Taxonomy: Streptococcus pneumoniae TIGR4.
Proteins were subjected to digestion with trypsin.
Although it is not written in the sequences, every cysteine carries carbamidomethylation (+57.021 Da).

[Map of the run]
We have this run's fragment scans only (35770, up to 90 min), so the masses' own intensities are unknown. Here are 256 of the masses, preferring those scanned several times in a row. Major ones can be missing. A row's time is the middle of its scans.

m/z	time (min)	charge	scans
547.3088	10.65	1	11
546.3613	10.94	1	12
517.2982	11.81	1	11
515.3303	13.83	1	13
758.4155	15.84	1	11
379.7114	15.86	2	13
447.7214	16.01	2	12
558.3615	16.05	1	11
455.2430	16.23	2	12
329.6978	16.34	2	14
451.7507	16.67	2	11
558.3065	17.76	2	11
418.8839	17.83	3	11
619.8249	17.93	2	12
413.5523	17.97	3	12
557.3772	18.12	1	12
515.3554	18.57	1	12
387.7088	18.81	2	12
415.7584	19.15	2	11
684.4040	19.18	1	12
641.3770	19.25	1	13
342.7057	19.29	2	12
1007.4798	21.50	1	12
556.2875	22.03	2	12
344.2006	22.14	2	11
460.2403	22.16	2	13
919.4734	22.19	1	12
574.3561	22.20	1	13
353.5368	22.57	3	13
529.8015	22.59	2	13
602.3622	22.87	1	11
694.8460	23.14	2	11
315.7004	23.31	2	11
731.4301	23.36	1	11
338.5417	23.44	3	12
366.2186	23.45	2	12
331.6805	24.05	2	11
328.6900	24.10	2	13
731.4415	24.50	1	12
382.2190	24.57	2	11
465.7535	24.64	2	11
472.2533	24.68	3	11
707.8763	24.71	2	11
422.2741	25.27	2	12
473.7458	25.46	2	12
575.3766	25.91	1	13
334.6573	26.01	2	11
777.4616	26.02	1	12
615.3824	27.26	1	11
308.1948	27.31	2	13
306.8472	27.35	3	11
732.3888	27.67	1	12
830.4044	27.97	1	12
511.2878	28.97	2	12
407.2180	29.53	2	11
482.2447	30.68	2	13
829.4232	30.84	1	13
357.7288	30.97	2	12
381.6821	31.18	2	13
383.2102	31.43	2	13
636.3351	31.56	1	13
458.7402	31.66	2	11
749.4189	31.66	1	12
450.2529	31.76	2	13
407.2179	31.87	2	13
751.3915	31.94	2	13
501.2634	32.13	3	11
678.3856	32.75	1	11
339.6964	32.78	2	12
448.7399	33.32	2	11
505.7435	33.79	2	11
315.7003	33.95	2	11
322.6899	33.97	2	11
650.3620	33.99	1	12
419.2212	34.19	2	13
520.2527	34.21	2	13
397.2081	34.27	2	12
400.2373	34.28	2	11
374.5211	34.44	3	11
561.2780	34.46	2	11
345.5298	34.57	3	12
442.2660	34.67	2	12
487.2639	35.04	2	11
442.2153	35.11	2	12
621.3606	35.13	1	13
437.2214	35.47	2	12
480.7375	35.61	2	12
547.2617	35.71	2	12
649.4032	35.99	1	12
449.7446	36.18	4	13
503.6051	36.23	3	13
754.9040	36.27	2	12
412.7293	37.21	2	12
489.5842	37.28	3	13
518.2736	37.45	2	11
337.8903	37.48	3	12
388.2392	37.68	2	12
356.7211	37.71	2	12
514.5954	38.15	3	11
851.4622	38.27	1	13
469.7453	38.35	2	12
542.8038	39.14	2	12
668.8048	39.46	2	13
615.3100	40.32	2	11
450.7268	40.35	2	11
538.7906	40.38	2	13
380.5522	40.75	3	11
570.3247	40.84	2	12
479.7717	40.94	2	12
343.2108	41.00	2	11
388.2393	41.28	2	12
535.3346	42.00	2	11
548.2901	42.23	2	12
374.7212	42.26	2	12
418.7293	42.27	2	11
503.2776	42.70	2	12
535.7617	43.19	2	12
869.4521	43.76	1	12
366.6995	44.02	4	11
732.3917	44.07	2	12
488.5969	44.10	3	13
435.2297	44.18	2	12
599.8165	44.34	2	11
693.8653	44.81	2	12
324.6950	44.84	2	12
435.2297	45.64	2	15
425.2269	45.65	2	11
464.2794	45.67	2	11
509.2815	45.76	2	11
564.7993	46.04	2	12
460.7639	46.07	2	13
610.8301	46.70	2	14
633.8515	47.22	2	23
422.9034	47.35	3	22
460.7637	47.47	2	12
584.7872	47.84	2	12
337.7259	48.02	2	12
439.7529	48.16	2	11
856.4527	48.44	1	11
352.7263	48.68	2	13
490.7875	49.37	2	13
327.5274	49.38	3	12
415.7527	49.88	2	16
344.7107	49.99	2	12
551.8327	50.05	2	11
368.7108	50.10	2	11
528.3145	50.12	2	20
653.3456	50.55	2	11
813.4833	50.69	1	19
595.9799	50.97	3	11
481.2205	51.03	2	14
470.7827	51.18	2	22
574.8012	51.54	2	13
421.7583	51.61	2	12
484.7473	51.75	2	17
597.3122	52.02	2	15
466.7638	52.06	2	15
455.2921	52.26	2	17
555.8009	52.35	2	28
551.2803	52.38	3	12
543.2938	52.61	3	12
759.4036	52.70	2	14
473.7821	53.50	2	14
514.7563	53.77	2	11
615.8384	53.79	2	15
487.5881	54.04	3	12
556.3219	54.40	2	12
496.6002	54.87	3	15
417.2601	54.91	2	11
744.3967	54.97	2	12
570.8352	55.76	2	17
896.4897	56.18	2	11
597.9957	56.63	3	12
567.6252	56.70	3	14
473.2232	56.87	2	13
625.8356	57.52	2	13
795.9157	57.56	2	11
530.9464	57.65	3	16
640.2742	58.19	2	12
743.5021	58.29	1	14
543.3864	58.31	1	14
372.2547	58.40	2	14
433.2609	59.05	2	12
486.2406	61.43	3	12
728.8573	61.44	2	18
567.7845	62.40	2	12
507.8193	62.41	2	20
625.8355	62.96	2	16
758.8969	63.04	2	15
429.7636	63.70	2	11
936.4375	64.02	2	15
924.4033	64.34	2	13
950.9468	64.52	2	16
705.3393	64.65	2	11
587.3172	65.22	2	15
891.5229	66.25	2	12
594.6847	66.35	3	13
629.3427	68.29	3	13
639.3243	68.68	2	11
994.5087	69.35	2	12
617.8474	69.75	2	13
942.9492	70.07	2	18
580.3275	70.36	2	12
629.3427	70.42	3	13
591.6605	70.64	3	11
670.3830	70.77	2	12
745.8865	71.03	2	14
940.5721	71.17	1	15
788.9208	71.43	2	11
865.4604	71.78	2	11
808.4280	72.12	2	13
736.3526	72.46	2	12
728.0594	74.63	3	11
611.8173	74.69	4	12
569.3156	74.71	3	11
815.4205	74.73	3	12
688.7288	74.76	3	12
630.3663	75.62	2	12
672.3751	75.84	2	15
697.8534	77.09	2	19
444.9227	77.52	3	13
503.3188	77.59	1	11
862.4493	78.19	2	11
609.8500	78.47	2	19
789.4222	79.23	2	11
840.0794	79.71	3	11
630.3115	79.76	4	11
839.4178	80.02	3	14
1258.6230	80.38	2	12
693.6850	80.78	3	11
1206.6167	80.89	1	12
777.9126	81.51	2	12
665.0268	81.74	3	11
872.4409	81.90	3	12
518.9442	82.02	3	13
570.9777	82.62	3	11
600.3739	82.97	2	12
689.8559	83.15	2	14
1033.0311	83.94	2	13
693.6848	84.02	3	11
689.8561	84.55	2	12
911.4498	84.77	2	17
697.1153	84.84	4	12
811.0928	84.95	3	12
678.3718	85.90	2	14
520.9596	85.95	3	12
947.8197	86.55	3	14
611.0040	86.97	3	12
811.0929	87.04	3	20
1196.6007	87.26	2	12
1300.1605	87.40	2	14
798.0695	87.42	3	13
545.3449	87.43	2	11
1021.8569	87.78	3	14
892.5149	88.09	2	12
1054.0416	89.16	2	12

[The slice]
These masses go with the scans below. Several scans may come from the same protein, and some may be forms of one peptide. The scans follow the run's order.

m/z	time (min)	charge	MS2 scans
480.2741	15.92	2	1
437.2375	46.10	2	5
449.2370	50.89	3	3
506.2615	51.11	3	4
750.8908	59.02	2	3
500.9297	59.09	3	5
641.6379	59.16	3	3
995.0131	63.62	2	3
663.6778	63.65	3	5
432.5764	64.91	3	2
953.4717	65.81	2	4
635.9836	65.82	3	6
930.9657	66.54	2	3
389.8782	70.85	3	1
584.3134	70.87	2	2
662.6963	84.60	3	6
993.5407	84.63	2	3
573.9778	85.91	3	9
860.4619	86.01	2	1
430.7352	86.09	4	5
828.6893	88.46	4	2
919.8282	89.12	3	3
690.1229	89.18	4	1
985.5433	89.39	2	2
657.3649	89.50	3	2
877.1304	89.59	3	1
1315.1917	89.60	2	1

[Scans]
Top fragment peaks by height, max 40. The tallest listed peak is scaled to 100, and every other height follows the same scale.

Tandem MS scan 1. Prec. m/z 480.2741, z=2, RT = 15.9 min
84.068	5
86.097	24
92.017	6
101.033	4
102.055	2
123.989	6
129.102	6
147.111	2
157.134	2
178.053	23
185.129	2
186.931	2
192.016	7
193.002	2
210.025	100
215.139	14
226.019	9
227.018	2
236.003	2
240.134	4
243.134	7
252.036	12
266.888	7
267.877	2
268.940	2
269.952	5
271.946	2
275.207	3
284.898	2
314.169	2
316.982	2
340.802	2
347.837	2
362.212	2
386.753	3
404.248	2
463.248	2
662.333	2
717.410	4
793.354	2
Putative IDs:
* LEALEEKK 0.98
Ion assignments: 147.111: y(1), 275.207: y(2), 404.248: y(3), 717.410: y(6), 243.134: b(2), 314.169: b(3), 129.102: y(1)-H2O, 215.139: a(2), 86.097: imm L/I, 102.055: imm E

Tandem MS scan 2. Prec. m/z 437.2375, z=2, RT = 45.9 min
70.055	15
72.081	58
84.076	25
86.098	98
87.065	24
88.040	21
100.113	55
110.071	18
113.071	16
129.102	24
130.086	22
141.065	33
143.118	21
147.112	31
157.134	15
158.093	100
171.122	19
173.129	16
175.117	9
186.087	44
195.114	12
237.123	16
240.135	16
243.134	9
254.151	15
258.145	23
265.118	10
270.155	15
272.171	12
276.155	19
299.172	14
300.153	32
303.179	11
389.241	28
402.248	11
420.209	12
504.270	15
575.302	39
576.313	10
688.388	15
Putative IDs:
* NALADLEK 0.99
Ion assignments: 147.112: y(1), 276.155: y(2), 389.241: y(3), 504.270: y(4), 575.302: y(5), 688.388: y(6), 186.087: b(2), 299.172: b(3), 129.102: y(1)-H2O, 130.086: y(1)-NH3, 258.145: y(2)-H2O, 158.093: a(2), 243.134: LE internal, 300.153: LAD internal, 86.098: imm L/I, 88.040: imm D

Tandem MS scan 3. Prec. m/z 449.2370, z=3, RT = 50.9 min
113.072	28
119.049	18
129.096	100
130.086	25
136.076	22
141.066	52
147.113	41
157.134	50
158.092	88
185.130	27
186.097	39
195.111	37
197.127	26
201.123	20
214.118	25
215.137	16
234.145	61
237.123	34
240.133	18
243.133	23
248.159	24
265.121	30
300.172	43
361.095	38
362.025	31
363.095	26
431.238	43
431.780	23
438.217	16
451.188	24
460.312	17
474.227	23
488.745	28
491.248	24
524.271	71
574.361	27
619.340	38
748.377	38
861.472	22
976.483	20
Compared with scan 2, the neutral mass is about 472.23 Da heavier. Shared peaks include that scan's y(1). Moved by the same mass: scan 2's y(2) to 748.377 (y(6) here), y(3) to 861.472 (y(7) here), y(4) to 976.483 (y(8) here).
Putative IDs:
* NALADLEKQESK 0.99
Ion assignments: 147.113: y(1), 234.145: y(2), 491.248: y(4), 619.340: y(5), 748.377: y(6), 861.472: y(7), 431.238: y(7)++, 976.483: y(8), 488.745: y(8)++, 524.271: y(9)++, 130.086: y(1)-NH3, 474.227: y(4)-NH3, 237.123: y(4)-H2O++, 158.092: a(2), 157.134: AL-CO internal, 185.130: AL internal, 215.137: LE-CO internal, 243.133: LE internal

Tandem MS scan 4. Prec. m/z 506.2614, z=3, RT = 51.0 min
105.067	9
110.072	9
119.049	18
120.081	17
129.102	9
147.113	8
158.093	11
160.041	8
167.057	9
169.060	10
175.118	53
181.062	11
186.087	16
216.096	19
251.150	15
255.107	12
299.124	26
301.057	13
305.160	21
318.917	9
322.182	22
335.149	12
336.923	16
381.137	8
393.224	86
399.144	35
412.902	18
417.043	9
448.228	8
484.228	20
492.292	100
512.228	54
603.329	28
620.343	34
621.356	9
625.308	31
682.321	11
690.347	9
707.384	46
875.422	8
Putative IDs:
* NM[Oxidation]HLIGQSQVAFR 0.98
Ion assignments: 175.118: y(1), 322.182: y(2), 393.224: y(3), 492.292: y(4), 620.343: y(5), 707.384: y(6), 399.144: b(3), 512.228: b(4), 625.308: b(5), 682.321: b(6), 158.093: y(1)-NH3, 305.160: y(2)-NH3, 603.329: y(5)-NH3, 690.347: y(6)-NH3, 875.422: y(8)-NH3, 381.137: b(3)-H2O, 448.228: b(4)-CH4SO, 186.087: GQ internal, 216.096: QS internal, 251.150: HL internal, 110.072: imm H, 120.081: imm F

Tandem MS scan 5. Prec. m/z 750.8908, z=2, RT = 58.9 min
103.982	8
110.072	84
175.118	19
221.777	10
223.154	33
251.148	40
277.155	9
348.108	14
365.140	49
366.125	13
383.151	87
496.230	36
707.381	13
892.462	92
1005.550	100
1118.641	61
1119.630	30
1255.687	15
Against scan 4, the neutral mass is about 16.00 Da lighter. Recurring here: scan 4's y(1) and y(6). Moved by the same mass: scan 4's b(3) to 383.151, b(4) to 496.230.
Putative IDs:
* NMHLIGQSQVAFR 0.99
Ion assignments: 175.118: y(1), 707.381: y(6), 892.462: y(8), 1005.550: y(9), 1118.641: y(10), 1255.687: y(11), 383.151: b(3), 496.230: b(4), 365.140: b(3)-H2O, 366.125: b(3)-NH3, 223.154: HL-CO internal, 251.148: HL internal, 110.072: imm H

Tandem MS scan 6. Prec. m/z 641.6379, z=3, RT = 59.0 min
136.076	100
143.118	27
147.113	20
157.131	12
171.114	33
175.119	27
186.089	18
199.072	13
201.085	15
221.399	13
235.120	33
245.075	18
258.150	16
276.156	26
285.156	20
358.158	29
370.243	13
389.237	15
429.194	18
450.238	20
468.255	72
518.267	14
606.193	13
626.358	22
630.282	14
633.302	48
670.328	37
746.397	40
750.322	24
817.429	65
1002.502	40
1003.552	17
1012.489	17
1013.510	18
Putative IDs:
* VAENSEQYGQALDEIEK 0.99
Ion assignments: 147.113: y(1), 276.156: y(2), 389.237: y(3), 633.302: y(5), 746.397: y(6), 817.429: y(7), 1002.502: y(9), 171.114: b(2), 630.282: b(6), 258.150: y(2)-H2O, 143.118: a(2), 186.089: GQ internal, 201.085: AE internal, 245.075: DE internal, 358.158: LDE internal, 429.194: ALDE internal, 136.076: imm Y

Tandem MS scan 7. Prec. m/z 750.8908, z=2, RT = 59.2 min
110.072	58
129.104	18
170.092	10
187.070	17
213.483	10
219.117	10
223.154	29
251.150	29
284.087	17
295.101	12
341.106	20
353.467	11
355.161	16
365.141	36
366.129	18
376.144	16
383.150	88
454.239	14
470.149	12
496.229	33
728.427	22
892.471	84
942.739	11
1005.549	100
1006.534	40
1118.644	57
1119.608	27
The same precursor as scan 5 and at about the same time. The peaks in common include scan 5's b(3), b(4), y(8), y(9) and y(10).
Putative IDs:
* NMHLIGQSQVAFR 0.90
Ion assignments: 892.471: y(8), 1005.549: y(9), 1118.644: y(10), 383.150: b(3), 496.229: b(4), 365.141: b(3)-H2O, 366.129: b(3)-NH3, 355.161: a(3), 223.154: HL-CO internal, 251.150: HL internal, 110.072: imm H

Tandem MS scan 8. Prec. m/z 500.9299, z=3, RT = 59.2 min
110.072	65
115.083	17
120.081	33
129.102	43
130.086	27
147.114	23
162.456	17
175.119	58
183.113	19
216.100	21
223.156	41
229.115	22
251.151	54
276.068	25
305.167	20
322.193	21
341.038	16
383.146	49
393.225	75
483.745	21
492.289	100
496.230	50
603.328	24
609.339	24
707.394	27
The same neutral mass as scan 5, in a different charge state and at about the same time. The peaks in common include scan 5's b(3), b(4), y(1) and y(6).
Putative IDs:
* NMHLIGQSQVAFR 0.99
Ion assignments: 175.119: y(1), 322.193: y(2), 393.225: y(3), 492.289: y(4), 707.394: y(6), 383.146: b(3), 496.230: b(4), 305.167: b(5)++, 603.328: y(5)-NH3, 216.100: QS internal, 223.156: HL-CO internal, 251.151: HL internal, 110.072: imm H, 120.081: imm F

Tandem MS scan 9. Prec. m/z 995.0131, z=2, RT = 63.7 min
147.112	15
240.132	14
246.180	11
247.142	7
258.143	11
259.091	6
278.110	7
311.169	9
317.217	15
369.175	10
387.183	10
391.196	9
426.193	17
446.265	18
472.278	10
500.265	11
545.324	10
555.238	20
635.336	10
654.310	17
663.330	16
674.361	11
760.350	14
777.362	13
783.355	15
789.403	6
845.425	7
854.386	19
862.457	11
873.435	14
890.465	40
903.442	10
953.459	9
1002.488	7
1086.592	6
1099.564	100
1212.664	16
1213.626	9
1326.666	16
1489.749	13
Putative IDs:
* KEELYNLPVNDEVEAVK 0.99
Ion assignments: 147.112: y(1), 246.180: y(2), 317.217: y(3), 446.265: y(4), 545.324: y(5), 674.361: y(6), 789.403: y(7), 903.442: y(8), 1099.564: y(10), 1212.664: y(11), 1326.666: y(12), 1489.749: y(13), 258.143: b(2), 387.183: b(3), 500.265: b(4), 663.330: b(5), 890.465: b(7), 1086.592: b(9), 240.132: b(2)-H2O, 369.175: b(3)-H2O, 760.350: b(6)-NH3, 873.435: b(7)-NH3, 472.278: a(4), 635.336: a(5), 259.091: EE internal, 278.110: YN internal, 311.169: PVN internal, 391.196: LYN internal, 555.238: PVNDE internal, 654.310: PVNDEV internal

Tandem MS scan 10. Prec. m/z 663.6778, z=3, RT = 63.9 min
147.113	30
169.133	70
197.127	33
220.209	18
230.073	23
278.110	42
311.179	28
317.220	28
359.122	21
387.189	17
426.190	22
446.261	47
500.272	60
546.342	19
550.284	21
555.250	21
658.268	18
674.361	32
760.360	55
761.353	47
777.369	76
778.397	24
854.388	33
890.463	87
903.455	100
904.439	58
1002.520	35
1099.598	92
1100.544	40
Same neutral mass as scan 9, in a different charge state and at about the same time. Recurring here: that scan's b(3), b(4), b(7), y(1), y(3), y(4), y(6) and y(8).
Putative IDs:
* KEELYNLPVNDEVEAVK 0.99
Ion assignments: 147.113: y(1), 317.220: y(3), 446.261: y(4), 674.361: y(6), 903.455: y(8), 1002.520: y(9), 550.284: y(10)++, 387.189: b(3), 500.272: b(4), 777.369: b(6), 890.463: b(7), 760.360: b(6)-NH3, 169.133: PV-CO internal, 197.127: PV internal, 359.122: NDE internal

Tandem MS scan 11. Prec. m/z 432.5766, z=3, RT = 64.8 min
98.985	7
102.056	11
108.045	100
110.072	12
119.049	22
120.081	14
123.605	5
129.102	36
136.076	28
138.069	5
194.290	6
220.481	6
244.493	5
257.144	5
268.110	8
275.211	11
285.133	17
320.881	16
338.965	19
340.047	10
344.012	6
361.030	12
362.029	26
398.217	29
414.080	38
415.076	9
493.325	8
Putative IDs:
* FHLLYEAFKK 0.90
Ion assignments: 275.211: y(2), 285.133: b(2), 398.217: b(3), 129.102: y(1)-H2O, 257.144: a(2), 102.056: imm E, 110.072: imm H, 120.081: imm F, 136.076: imm Y

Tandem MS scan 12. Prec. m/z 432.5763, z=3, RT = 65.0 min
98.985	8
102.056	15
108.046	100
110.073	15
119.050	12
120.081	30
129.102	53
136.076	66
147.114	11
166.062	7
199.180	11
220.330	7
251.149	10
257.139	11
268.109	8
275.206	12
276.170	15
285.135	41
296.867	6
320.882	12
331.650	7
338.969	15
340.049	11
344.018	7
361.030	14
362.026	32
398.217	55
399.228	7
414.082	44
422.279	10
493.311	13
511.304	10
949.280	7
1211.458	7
The same precursor as scan 11 and at about the same time. Recurring here: that scan's b(2), b(3) and y(2).
Putative IDs:
* FHLLYEAFKK 0.99
Ion assignments: 147.114: y(1), 275.206: y(2), 422.279: y(3), 493.311: y(4), 285.135: b(2), 398.217: b(3), 511.304: b(4), 129.102: y(1)-H2O, 257.139: a(2), 102.056: imm E, 110.073: imm H, 120.081: imm F, 136.076: imm Y

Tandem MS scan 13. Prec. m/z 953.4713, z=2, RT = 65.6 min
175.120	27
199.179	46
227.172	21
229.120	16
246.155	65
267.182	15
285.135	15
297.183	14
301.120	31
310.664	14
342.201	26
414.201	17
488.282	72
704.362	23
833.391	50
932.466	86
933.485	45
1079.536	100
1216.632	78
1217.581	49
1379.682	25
Putative IDs:
* LIDANYHFVETDIEAR 0.99
Ion assignments: 175.120: y(1), 246.155: y(2), 488.282: y(4), 704.362: y(6), 833.391: y(7), 932.466: y(8), 1079.536: y(9), 1379.682: y(11), 227.172: b(2), 342.201: b(3), 199.179: a(2), 229.120: ID internal, 285.135: HF internal, 414.201: IDAN internal

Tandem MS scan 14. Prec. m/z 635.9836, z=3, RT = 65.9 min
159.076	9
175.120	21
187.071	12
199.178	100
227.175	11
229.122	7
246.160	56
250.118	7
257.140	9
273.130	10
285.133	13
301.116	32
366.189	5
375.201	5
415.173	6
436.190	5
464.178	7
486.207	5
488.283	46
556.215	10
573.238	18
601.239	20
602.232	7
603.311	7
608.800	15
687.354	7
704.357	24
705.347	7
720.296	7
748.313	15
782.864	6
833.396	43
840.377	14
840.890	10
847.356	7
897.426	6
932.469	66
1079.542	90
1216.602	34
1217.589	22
Same neutral mass as scan 13, at another charge and at about the same time. The peaks in common include scan 13's b(2), y(1), y(2), y(4), y(6), y(7), y(8) and y(9).
Putative IDs:
* LIDANYHFVETDIEAR 0.99
Ion assignments: 175.120: y(1), 246.160: y(2), 375.201: y(3), 488.283: y(4), 603.311: y(5), 704.357: y(6), 833.396: y(7), 932.469: y(8), 1079.542: y(9), 1216.602: y(10), 608.800: y(10)++, 782.864: y(13)++, 840.377: y(14)++, 227.175: b(2), 199.178: a(2), 159.076: DA-CO internal, 187.071: DA internal, 257.140: HF-CO internal, 285.133: HF internal, 301.116: DAN internal, 415.173: NYH internal, 464.178: DANY internal, 486.207: ANYH internal

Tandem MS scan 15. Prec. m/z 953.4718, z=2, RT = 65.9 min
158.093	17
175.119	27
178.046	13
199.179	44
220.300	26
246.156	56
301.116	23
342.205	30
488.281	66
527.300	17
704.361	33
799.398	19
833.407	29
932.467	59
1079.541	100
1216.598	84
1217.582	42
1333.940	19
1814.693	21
The same neutral mass as scan 14, in a different charge state and at about the same time. The peaks in common include scan 14's y(1), y(2), y(4), y(6), y(7), y(8), y(9) and y(10).
Putative IDs:
* LIDANYHFVETDIEAR 0.99
Ion assignments: 175.119: y(1), 246.156: y(2), 488.281: y(4), 704.361: y(6), 833.407: y(7), 932.467: y(8), 1079.541: y(9), 1216.598: y(10), 342.205: b(3), 158.093: y(1)-NH3, 199.179: a(2), 301.116: DAN internal

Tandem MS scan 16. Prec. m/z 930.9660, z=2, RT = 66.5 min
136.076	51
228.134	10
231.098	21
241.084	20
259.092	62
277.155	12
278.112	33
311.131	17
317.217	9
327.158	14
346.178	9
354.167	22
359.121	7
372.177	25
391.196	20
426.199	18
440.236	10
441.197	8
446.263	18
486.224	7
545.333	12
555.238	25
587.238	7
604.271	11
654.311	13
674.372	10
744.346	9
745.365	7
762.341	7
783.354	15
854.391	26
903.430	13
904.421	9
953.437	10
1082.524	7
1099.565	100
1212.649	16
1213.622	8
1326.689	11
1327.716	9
Compared with scan 10, this peptide measures about 128.09 Da lighter. The peaks in common include scan 10's y(3), y(4) and y(6). Shifted by that mass: scan 10's b(3) to 259.092 (b(2) here), b(4) to 372.177 (b(3) here).
Putative IDs:
* EELYNLPVNDEVEAVK 0.99
Ion assignments: 317.217: y(3), 446.263: y(4), 545.333: y(5), 674.372: y(6), 903.430: y(8), 1099.565: y(10), 1212.649: y(11), 1326.689: y(12), 259.092: b(2), 372.177: b(3), 1082.524: y(10)-NH3, 241.084: b(2)-H2O, 354.167: b(3)-H2O, 231.098: a(2), 228.134: NL internal, 277.155: LY internal, 278.112: YN internal, 359.121: NDE internal, 391.196: LYN internal, 426.199: PVND internal, 555.238: PVNDE internal, 654.311: PVNDEV internal, 136.076: imm Y

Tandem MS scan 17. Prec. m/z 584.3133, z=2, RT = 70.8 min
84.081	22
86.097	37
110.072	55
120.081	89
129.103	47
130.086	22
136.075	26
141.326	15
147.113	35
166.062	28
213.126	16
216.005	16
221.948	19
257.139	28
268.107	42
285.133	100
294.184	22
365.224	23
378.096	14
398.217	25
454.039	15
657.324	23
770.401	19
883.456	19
Against scan 12, the neutral mass is about 128.10 Da lighter. The peaks in common include that scan's b(2), b(3) and y(1). Shifted by that mass: scan 12's y(3) to 294.184 (y(2) here), y(4) to 365.224 (y(3) here).
Putative IDs:
* FHLLYEAFK 0.99
Ion assignments: 147.113: y(1), 294.184: y(2), 365.224: y(3), 657.324: y(5), 770.401: y(6), 285.133: b(2), 398.217: b(3), 129.103: y(1)-H2O, 130.086: y(1)-NH3, 257.139: a(2), 84.081: imm K-NH3, 86.097: imm L/I, 110.072: imm H, 120.081: imm F, 136.075: imm Y

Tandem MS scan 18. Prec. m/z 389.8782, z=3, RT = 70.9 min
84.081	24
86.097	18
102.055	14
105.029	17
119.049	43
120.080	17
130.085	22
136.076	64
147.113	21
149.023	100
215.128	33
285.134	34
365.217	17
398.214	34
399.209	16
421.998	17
The same neutral mass as scan 17, at another charge and at about the same time. Shared peaks include scan 17's b(2), b(3), y(1) and y(3).
Putative IDs:
* FHLLYEAFK 0.95
Ion assignments: 147.113: y(1), 365.217: y(3), 285.134: b(2), 398.214: b(3), 130.085: y(1)-NH3, 84.081: imm K-NH3, 86.097: imm L/I, 102.055: imm E, 120.080: imm F, 136.076: imm Y

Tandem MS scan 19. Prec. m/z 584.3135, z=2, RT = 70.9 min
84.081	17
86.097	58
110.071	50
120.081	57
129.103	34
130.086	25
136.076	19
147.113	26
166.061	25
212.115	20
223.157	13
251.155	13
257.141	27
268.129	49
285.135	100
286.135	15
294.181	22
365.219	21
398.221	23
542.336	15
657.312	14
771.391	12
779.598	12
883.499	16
The same neutral mass as scan 18, at another charge and at about the same time. Shared peaks include scan 18's b(2), b(3), y(1) and y(3).
Putative IDs:
* FHLLYEAFK 0.99
Ion assignments: 147.113: y(1), 294.181: y(2), 365.219: y(3), 657.312: y(5), 883.499: y(7), 285.135: b(2), 398.221: b(3), 129.103: y(1)-H2O, 130.086: y(1)-NH3, 257.141: a(2), 84.081: imm K-NH3, 86.097: imm L/I, 110.071: imm H, 120.081: imm F, 136.076: imm Y

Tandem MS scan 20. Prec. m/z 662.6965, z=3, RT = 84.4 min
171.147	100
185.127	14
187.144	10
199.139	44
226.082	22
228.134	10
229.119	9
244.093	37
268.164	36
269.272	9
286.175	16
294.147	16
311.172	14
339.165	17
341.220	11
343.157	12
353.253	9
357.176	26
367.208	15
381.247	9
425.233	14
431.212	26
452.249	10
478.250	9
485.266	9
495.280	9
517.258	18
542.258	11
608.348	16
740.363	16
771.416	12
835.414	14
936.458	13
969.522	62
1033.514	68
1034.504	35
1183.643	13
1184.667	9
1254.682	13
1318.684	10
Putative IDs:
* VVENLLATLPTYLQHM[Oxidation]K 0.90
Ion assignments: 294.147: y(2), 431.212: y(3), 835.414: y(6), 936.458: y(7), 1033.514: y(8), 517.258: y(8)++, 1318.684: y(11), 367.208: y(3)-CH4SO, 608.348: y(5)-CH4SO, 771.416: y(6)-CH4SO, 969.522: y(8)-CH4SO, 1183.643: y(10)-CH4SO, 1254.682: y(11)-CH4SO, 171.147: a(2), 268.164: LAT-H2O internal, 286.175: LAT internal, 339.165: ENL-H2O internal, 341.220: NLL internal, 357.176: ENL internal

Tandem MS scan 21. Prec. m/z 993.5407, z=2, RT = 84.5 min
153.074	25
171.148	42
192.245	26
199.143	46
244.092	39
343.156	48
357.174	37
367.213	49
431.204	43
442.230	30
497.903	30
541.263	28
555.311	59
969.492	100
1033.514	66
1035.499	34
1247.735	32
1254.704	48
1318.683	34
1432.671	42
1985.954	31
The same neutral mass as scan 20, in a different charge state and at about the same time. The peaks in common include scan 20's y(3), y(8) and y(11).
Putative IDs:
* VVENLLATLPTYLQHM[Oxidation]K 0.90
Ion assignments: 431.204: y(3), 1033.514: y(8), 1318.683: y(11), 199.143: b(2), 442.230: b(4), 555.311: b(5), 171.148: a(2), 357.174: ENL internal

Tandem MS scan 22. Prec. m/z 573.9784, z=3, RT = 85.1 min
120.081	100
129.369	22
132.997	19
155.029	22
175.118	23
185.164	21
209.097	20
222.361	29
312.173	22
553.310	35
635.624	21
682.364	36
Putative IDs:
* VLHALDLFEELQHR 0.90
Ion assignments: 175.118: y(1), 312.173: y(2), 553.310: y(4), 682.364: y(5), 185.164: a(2), 120.081: imm F

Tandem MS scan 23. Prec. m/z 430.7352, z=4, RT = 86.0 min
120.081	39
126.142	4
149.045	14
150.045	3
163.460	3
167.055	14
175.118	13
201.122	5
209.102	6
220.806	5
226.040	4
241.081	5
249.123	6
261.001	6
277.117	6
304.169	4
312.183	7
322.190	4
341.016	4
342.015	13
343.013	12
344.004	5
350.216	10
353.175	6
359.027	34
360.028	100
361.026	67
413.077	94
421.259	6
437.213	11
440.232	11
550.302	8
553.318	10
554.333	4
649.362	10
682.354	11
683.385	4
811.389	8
The same neutral mass as scan 22, at another charge. Shared peaks include scan 22's y(1), y(4) and y(5).
Putative IDs:
* VLHALDLFEELQHR 0.99
Ion assignments: 175.118: y(1), 312.183: y(2), 440.232: y(3), 553.318: y(4), 682.354: y(5), 811.389: y(6), 350.216: b(3), 421.259: b(4), 649.362: b(6), 437.213: HALD internal, 120.081: imm F

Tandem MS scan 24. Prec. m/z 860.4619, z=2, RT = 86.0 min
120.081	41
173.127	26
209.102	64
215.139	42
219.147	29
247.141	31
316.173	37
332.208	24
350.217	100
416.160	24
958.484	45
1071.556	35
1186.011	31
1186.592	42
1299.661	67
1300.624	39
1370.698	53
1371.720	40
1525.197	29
Putative IDs:
* VLHALDLFEELQHR 0.90
Ion assignments: 958.484: y(7), 1071.556: y(8), 1186.592: y(9), 1299.661: y(10), 1370.698: y(11), 350.217: b(3), 332.208: b(3)-H2O, 209.102: HA internal, 120.081: imm F

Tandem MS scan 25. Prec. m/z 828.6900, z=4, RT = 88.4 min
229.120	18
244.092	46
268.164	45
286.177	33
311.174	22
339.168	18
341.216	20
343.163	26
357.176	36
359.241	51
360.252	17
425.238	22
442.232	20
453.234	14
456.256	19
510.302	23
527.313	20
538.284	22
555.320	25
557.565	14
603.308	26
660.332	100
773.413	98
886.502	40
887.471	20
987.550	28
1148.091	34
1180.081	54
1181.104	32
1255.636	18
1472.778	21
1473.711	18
Putative IDs:
* VVENLLATLPTYLQHM[Oxidation]KENNTLLGEDIAR 0.90
Ion assignments: 359.241: y(3), 603.308: y(5), 660.332: y(6), 773.413: y(7), 886.502: y(8), 987.550: y(9), 1472.778: y(13), 1180.081: y(20)++, 442.232: b(4), 555.320: b(5), 456.256: y(4)-H2O, 229.120: y(4)-NH3++, 1148.091: y(20)-CH4SO++, 538.284: b(5)-NH3, 244.092: EN internal, 268.164: LAT-H2O internal, 286.177: LAT internal, 339.168: ENL-H2O internal, 341.216: NLL internal, 343.163: VEN internal, 357.176: ENL internal

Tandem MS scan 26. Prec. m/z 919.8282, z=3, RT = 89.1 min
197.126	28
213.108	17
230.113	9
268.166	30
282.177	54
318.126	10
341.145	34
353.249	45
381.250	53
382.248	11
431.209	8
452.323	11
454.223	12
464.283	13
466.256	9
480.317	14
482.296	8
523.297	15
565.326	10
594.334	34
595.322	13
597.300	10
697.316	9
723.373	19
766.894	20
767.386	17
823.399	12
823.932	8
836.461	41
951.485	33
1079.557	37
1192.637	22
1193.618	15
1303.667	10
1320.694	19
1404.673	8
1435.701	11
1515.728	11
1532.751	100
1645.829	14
Putative IDs:
* VPALVTTLSTELPDQLQDLEAGYRK 0.99
Ion assignments: 523.297: y(4), 594.334: y(5), 723.373: y(6), 836.461: y(7), 951.485: y(8), 1079.557: y(9), 1192.637: y(10), 1320.694: y(11), 1435.701: y(12), 1532.751: y(13), 766.894: y(13)++, 1645.829: y(14), 197.126: b(2), 268.166: b(3), 381.250: b(4), 480.317: b(5), 1303.667: y(11)-NH3, 1515.728: y(13)-NH3, 452.323: a(5), 318.126: STE internal, 341.145: PDQ internal, 431.209: LSTE internal, 482.296: PALVT internal, 697.316: PDQLQD internal

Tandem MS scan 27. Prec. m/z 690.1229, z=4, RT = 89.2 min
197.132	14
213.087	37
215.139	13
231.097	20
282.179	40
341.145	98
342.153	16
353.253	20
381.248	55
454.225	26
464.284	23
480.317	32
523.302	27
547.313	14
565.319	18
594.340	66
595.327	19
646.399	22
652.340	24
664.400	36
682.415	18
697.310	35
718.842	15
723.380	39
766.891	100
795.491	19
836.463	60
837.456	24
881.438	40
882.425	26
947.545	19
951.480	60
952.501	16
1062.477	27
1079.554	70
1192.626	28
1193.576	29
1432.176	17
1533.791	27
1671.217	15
The same neutral mass as scan 26, at another charge and at about the same time. Shared peaks include scan 26's y(4), y(5), y(6), y(7), y(8), y(9), y(10) and y(13)++.
Putative IDs:
* VPALVTTLSTELPDQLQDLEAGYRK 0.99
Ion assignments: 523.302: y(4), 594.340: y(5), 723.380: y(6), 836.463: y(7), 951.480: y(8), 1079.554: y(9), 1192.626: y(10), 766.891: y(13)++, 197.132: b(2), 381.248: b(4), 480.317: b(5), 682.415: b(7), 795.491: b(8), 652.340: y(11)-NH3++, 664.400: b(7)-H2O, 353.253: a(4), 213.087: PD internal, 215.139: TL internal, 231.097: TE internal, 341.145: PDQ internal

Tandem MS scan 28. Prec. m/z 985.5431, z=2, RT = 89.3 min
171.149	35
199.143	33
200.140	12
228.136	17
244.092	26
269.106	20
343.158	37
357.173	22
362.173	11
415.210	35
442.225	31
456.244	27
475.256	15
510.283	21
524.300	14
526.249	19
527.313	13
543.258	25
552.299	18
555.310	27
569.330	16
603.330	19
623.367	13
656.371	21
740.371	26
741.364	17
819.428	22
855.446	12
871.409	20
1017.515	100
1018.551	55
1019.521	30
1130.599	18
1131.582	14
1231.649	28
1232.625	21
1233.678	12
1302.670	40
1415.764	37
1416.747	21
Compared with scan 21, this peptide measures about 16.00 Da lighter. Recurring here: that scan's b(2), b(4) and b(5). Shifted by that mass: that scan's y(3) to 415.210, y(8) to 1017.515, y(11) to 1302.670.
Putative IDs:
* VVENLLATLPTYLQHMK 0.99
Ion assignments: 415.210: y(3), 1017.515: y(8), 1130.599: y(9), 1231.649: y(10), 1302.670: y(11), 1415.764: y(12), 199.143: b(2), 442.225: b(4), 555.310: b(5), 526.249: y(4)-NH3, 171.149: a(2), 527.313: a(5), 244.092: EN internal, 269.106: HM internal, 343.158: VEN internal, 357.173: ENL internal, 456.244: VENL internal, 740.371: PTYLQH internal

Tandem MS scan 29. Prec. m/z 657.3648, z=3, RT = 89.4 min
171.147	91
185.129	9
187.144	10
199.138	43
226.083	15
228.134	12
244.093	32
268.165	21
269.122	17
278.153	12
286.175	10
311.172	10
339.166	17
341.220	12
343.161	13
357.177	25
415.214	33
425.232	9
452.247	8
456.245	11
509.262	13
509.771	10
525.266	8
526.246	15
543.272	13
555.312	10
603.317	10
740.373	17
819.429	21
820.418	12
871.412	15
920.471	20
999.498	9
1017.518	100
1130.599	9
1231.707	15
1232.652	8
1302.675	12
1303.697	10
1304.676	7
Same neutral mass as scan 28, at another charge and at about the same time. Recurring here: that scan's b(5), y(3), y(8), y(9) and y(11).
Putative IDs:
* VVENLLATLPTYLQHMK 0.99
Ion assignments: 278.153: y(2), 415.214: y(3), 543.272: y(4), 819.429: y(6), 920.471: y(7), 1017.518: y(8), 509.262: y(8)++, 1130.599: y(9), 1302.675: y(11), 555.312: b(5), 526.246: y(4)-NH3, 999.498: y(8)-H2O, 171.147: a(2), 185.129: LA internal, 226.083: EN-H2O internal, 228.134: NL internal, 244.093: EN internal, 268.165: LAT-H2O internal, 286.175: LAT internal, 339.166: ENL-H2O internal, 341.220: NLL internal, 343.161: VEN internal, 357.177: ENL internal, 456.245: VENL internal, 603.317: PTYLQ internal, 740.373: PTYLQH internal

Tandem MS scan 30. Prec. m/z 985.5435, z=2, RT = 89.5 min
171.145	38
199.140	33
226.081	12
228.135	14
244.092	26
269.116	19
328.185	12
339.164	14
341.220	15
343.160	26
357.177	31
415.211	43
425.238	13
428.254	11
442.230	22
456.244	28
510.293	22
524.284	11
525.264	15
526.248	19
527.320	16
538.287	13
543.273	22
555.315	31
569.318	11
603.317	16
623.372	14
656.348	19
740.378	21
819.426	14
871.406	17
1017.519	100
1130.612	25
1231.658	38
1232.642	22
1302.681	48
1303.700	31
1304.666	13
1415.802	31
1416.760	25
Same neutral mass as scan 29, at another charge and at about the same time. Shared peaks include that scan's b(5), y(3), y(4), y(6), y(8), y(9) and y(11).
Putative IDs:
* VVENLLATLPTYLQHMK 0.99
Ion assignments: 415.211: y(3), 543.273: y(4), 656.348: y(5), 819.426: y(6), 1017.519: y(8), 1130.612: y(9), 1231.658: y(10), 1302.681: y(11), 199.140: b(2), 328.185: b(3), 442.230: b(4), 555.315: b(5), 525.264: y(4)-H2O, 526.248: y(4)-NH3, 538.287: b(5)-NH3, 527.320: a(5), 226.081: EN-H2O internal, 228.135: NL internal, 244.092: EN internal, 339.164: ENL-H2O internal, 341.220: NLL internal, 343.160: VEN internal, 357.177: ENL internal, 456.244: VENL internal, 603.317: PTYLQ internal, 740.378: PTYLQH internal

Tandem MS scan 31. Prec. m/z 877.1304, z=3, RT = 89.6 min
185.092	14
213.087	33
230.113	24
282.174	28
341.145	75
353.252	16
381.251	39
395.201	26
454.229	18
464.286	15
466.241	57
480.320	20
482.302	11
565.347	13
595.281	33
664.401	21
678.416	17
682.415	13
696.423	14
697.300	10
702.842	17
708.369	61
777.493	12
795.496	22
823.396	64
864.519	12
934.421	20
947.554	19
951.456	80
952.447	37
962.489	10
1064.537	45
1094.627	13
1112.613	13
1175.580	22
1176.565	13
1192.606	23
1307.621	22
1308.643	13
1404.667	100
Relative to scan 27, the neutral mass is about 128.09 Da lighter. The peaks in common include that scan's b(4), b(5), b(7) and b(8). Moved by the same mass: scan 27's y(4) to 395.201 (y(3) here), y(5) to 466.241 (y(4) here), y(6) to 595.281 (y(5) here), y(7) to 708.369 (y(6) here), y(8) to 823.396 (y(7) here).
Putative IDs:
* VPALVTTLSTELPDQLQDLEAGYR 0.99
Ion assignments: 395.201: y(3), 466.241: y(4), 595.281: y(5), 708.369: y(6), 823.396: y(7), 951.456: y(8), 1064.537: y(9), 1192.606: y(10), 1307.621: y(11), 1404.667: y(12), 702.842: y(12)++, 381.251: b(4), 480.320: b(5), 682.415: b(7), 795.496: b(8), 1112.613: b(11), 934.421: y(8)-NH3, 1175.580: y(10)-NH3, 664.401: b(7)-H2O, 777.493: b(8)-H2O, 864.519: b(9)-H2O, 353.252: a(4), 185.092: PD-CO internal, 213.087: PD internal, 341.145: PDQ internal, 454.229: LPDQ internal, 482.302: PALVT internal

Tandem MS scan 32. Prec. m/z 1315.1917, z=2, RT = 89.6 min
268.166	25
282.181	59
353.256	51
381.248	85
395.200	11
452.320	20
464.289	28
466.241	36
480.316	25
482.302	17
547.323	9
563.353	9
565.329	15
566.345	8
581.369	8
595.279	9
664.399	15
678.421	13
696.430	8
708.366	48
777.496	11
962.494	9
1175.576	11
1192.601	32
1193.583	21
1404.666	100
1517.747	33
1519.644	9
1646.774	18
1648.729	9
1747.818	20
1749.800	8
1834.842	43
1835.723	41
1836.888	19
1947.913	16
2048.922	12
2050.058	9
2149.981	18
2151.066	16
The same neutral mass as scan 31, at another charge and at about the same time. Recurring here: that scan's b(4), b(5), y(3), y(4), y(5), y(6), y(10) and y(12).
Putative IDs:
* VPALVTTLSTELPDQLQDLEAGYR 0.99
Ion assignments: 395.200: y(3), 466.241: y(4), 595.279: y(5), 708.366: y(6), 1192.601: y(10), 1404.666: y(12), 1517.747: y(13), 1646.774: y(14), 1747.818: y(15), 268.166: b(3), 381.248: b(4), 480.316: b(5), 581.369: b(6), 1175.576: y(10)-NH3, 563.353: b(6)-H2O, 664.399: b(7)-H2O, 777.496: b(8)-H2O, 353.256: a(4), 452.320: a(5), 282.181: PAL internal

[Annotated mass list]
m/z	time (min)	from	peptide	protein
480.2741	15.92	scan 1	LEALEEKK	ezrA
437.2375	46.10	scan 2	NALADLEK	ezrA
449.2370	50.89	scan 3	NALADLEKQESK	ezrA
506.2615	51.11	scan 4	NM[Oxidation]HLIGQSQVAFR	ezrA
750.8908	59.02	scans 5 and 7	NMHLIGQSQVAFR	ezrA
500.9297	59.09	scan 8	NMHLIGQSQVAFR	ezrA
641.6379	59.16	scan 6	VAENSEQYGQALDEIEK	ezrA
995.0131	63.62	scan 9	KEELYNLPVNDEVEAVK	ezrA
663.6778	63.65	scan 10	KEELYNLPVNDEVEAVK	ezrA
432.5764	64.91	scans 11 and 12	FHLLYEAFKK	ezrA
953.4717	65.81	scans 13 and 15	LIDANYHFVETDIEAR	ezrA
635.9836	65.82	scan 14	LIDANYHFVETDIEAR	ezrA
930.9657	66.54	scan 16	EELYNLPVNDEVEAVK	ezrA
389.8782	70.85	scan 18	FHLLYEAFK	ezrA
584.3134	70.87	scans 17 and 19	FHLLYEAFK	ezrA
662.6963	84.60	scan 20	VVENLLATLPTYLQHM[Oxidation]K	ezrA
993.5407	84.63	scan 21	VVENLLATLPTYLQHM[Oxidation]K	ezrA
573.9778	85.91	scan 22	VLHALDLFEELQHR	ezrA
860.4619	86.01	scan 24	VLHALDLFEELQHR	ezrA
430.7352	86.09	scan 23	VLHALDLFEELQHR	ezrA
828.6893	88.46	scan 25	VVENLLATLPTYLQHM[Oxidation]KENNTLLGEDIAR	ezrA
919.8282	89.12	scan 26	VPALVTTLSTELPDQLQDLEAGYRK	ezrA
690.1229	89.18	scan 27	VPALVTTLSTELPDQLQDLEAGYRK	ezrA
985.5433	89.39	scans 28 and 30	VVENLLATLPTYLQHMK	ezrA
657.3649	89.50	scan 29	VVENLLATLPTYLQHMK	ezrA
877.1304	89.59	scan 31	VPALVTTLSTELPDQLQDLEAGYR	ezrA
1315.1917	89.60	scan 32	VPALVTTLSTELPDQLQDLEAGYR	ezrA

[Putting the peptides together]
- Scans 1, 2, 3, 4, 5, 6, 7, 8, 9, 10, 11, 12, 13, 14, 15, 16, 17, 18, 19, 20, 21, 22, 23, 24, 25, 26, 27, 28, 29, 30, 31 and 32: 15 peptides of Septation ring formation regulator EzrA (ezrA, Q97RK0). These scans cover residues 35-71, 130-141, 146-176, 221-271 and 311-339 of its 575 residues.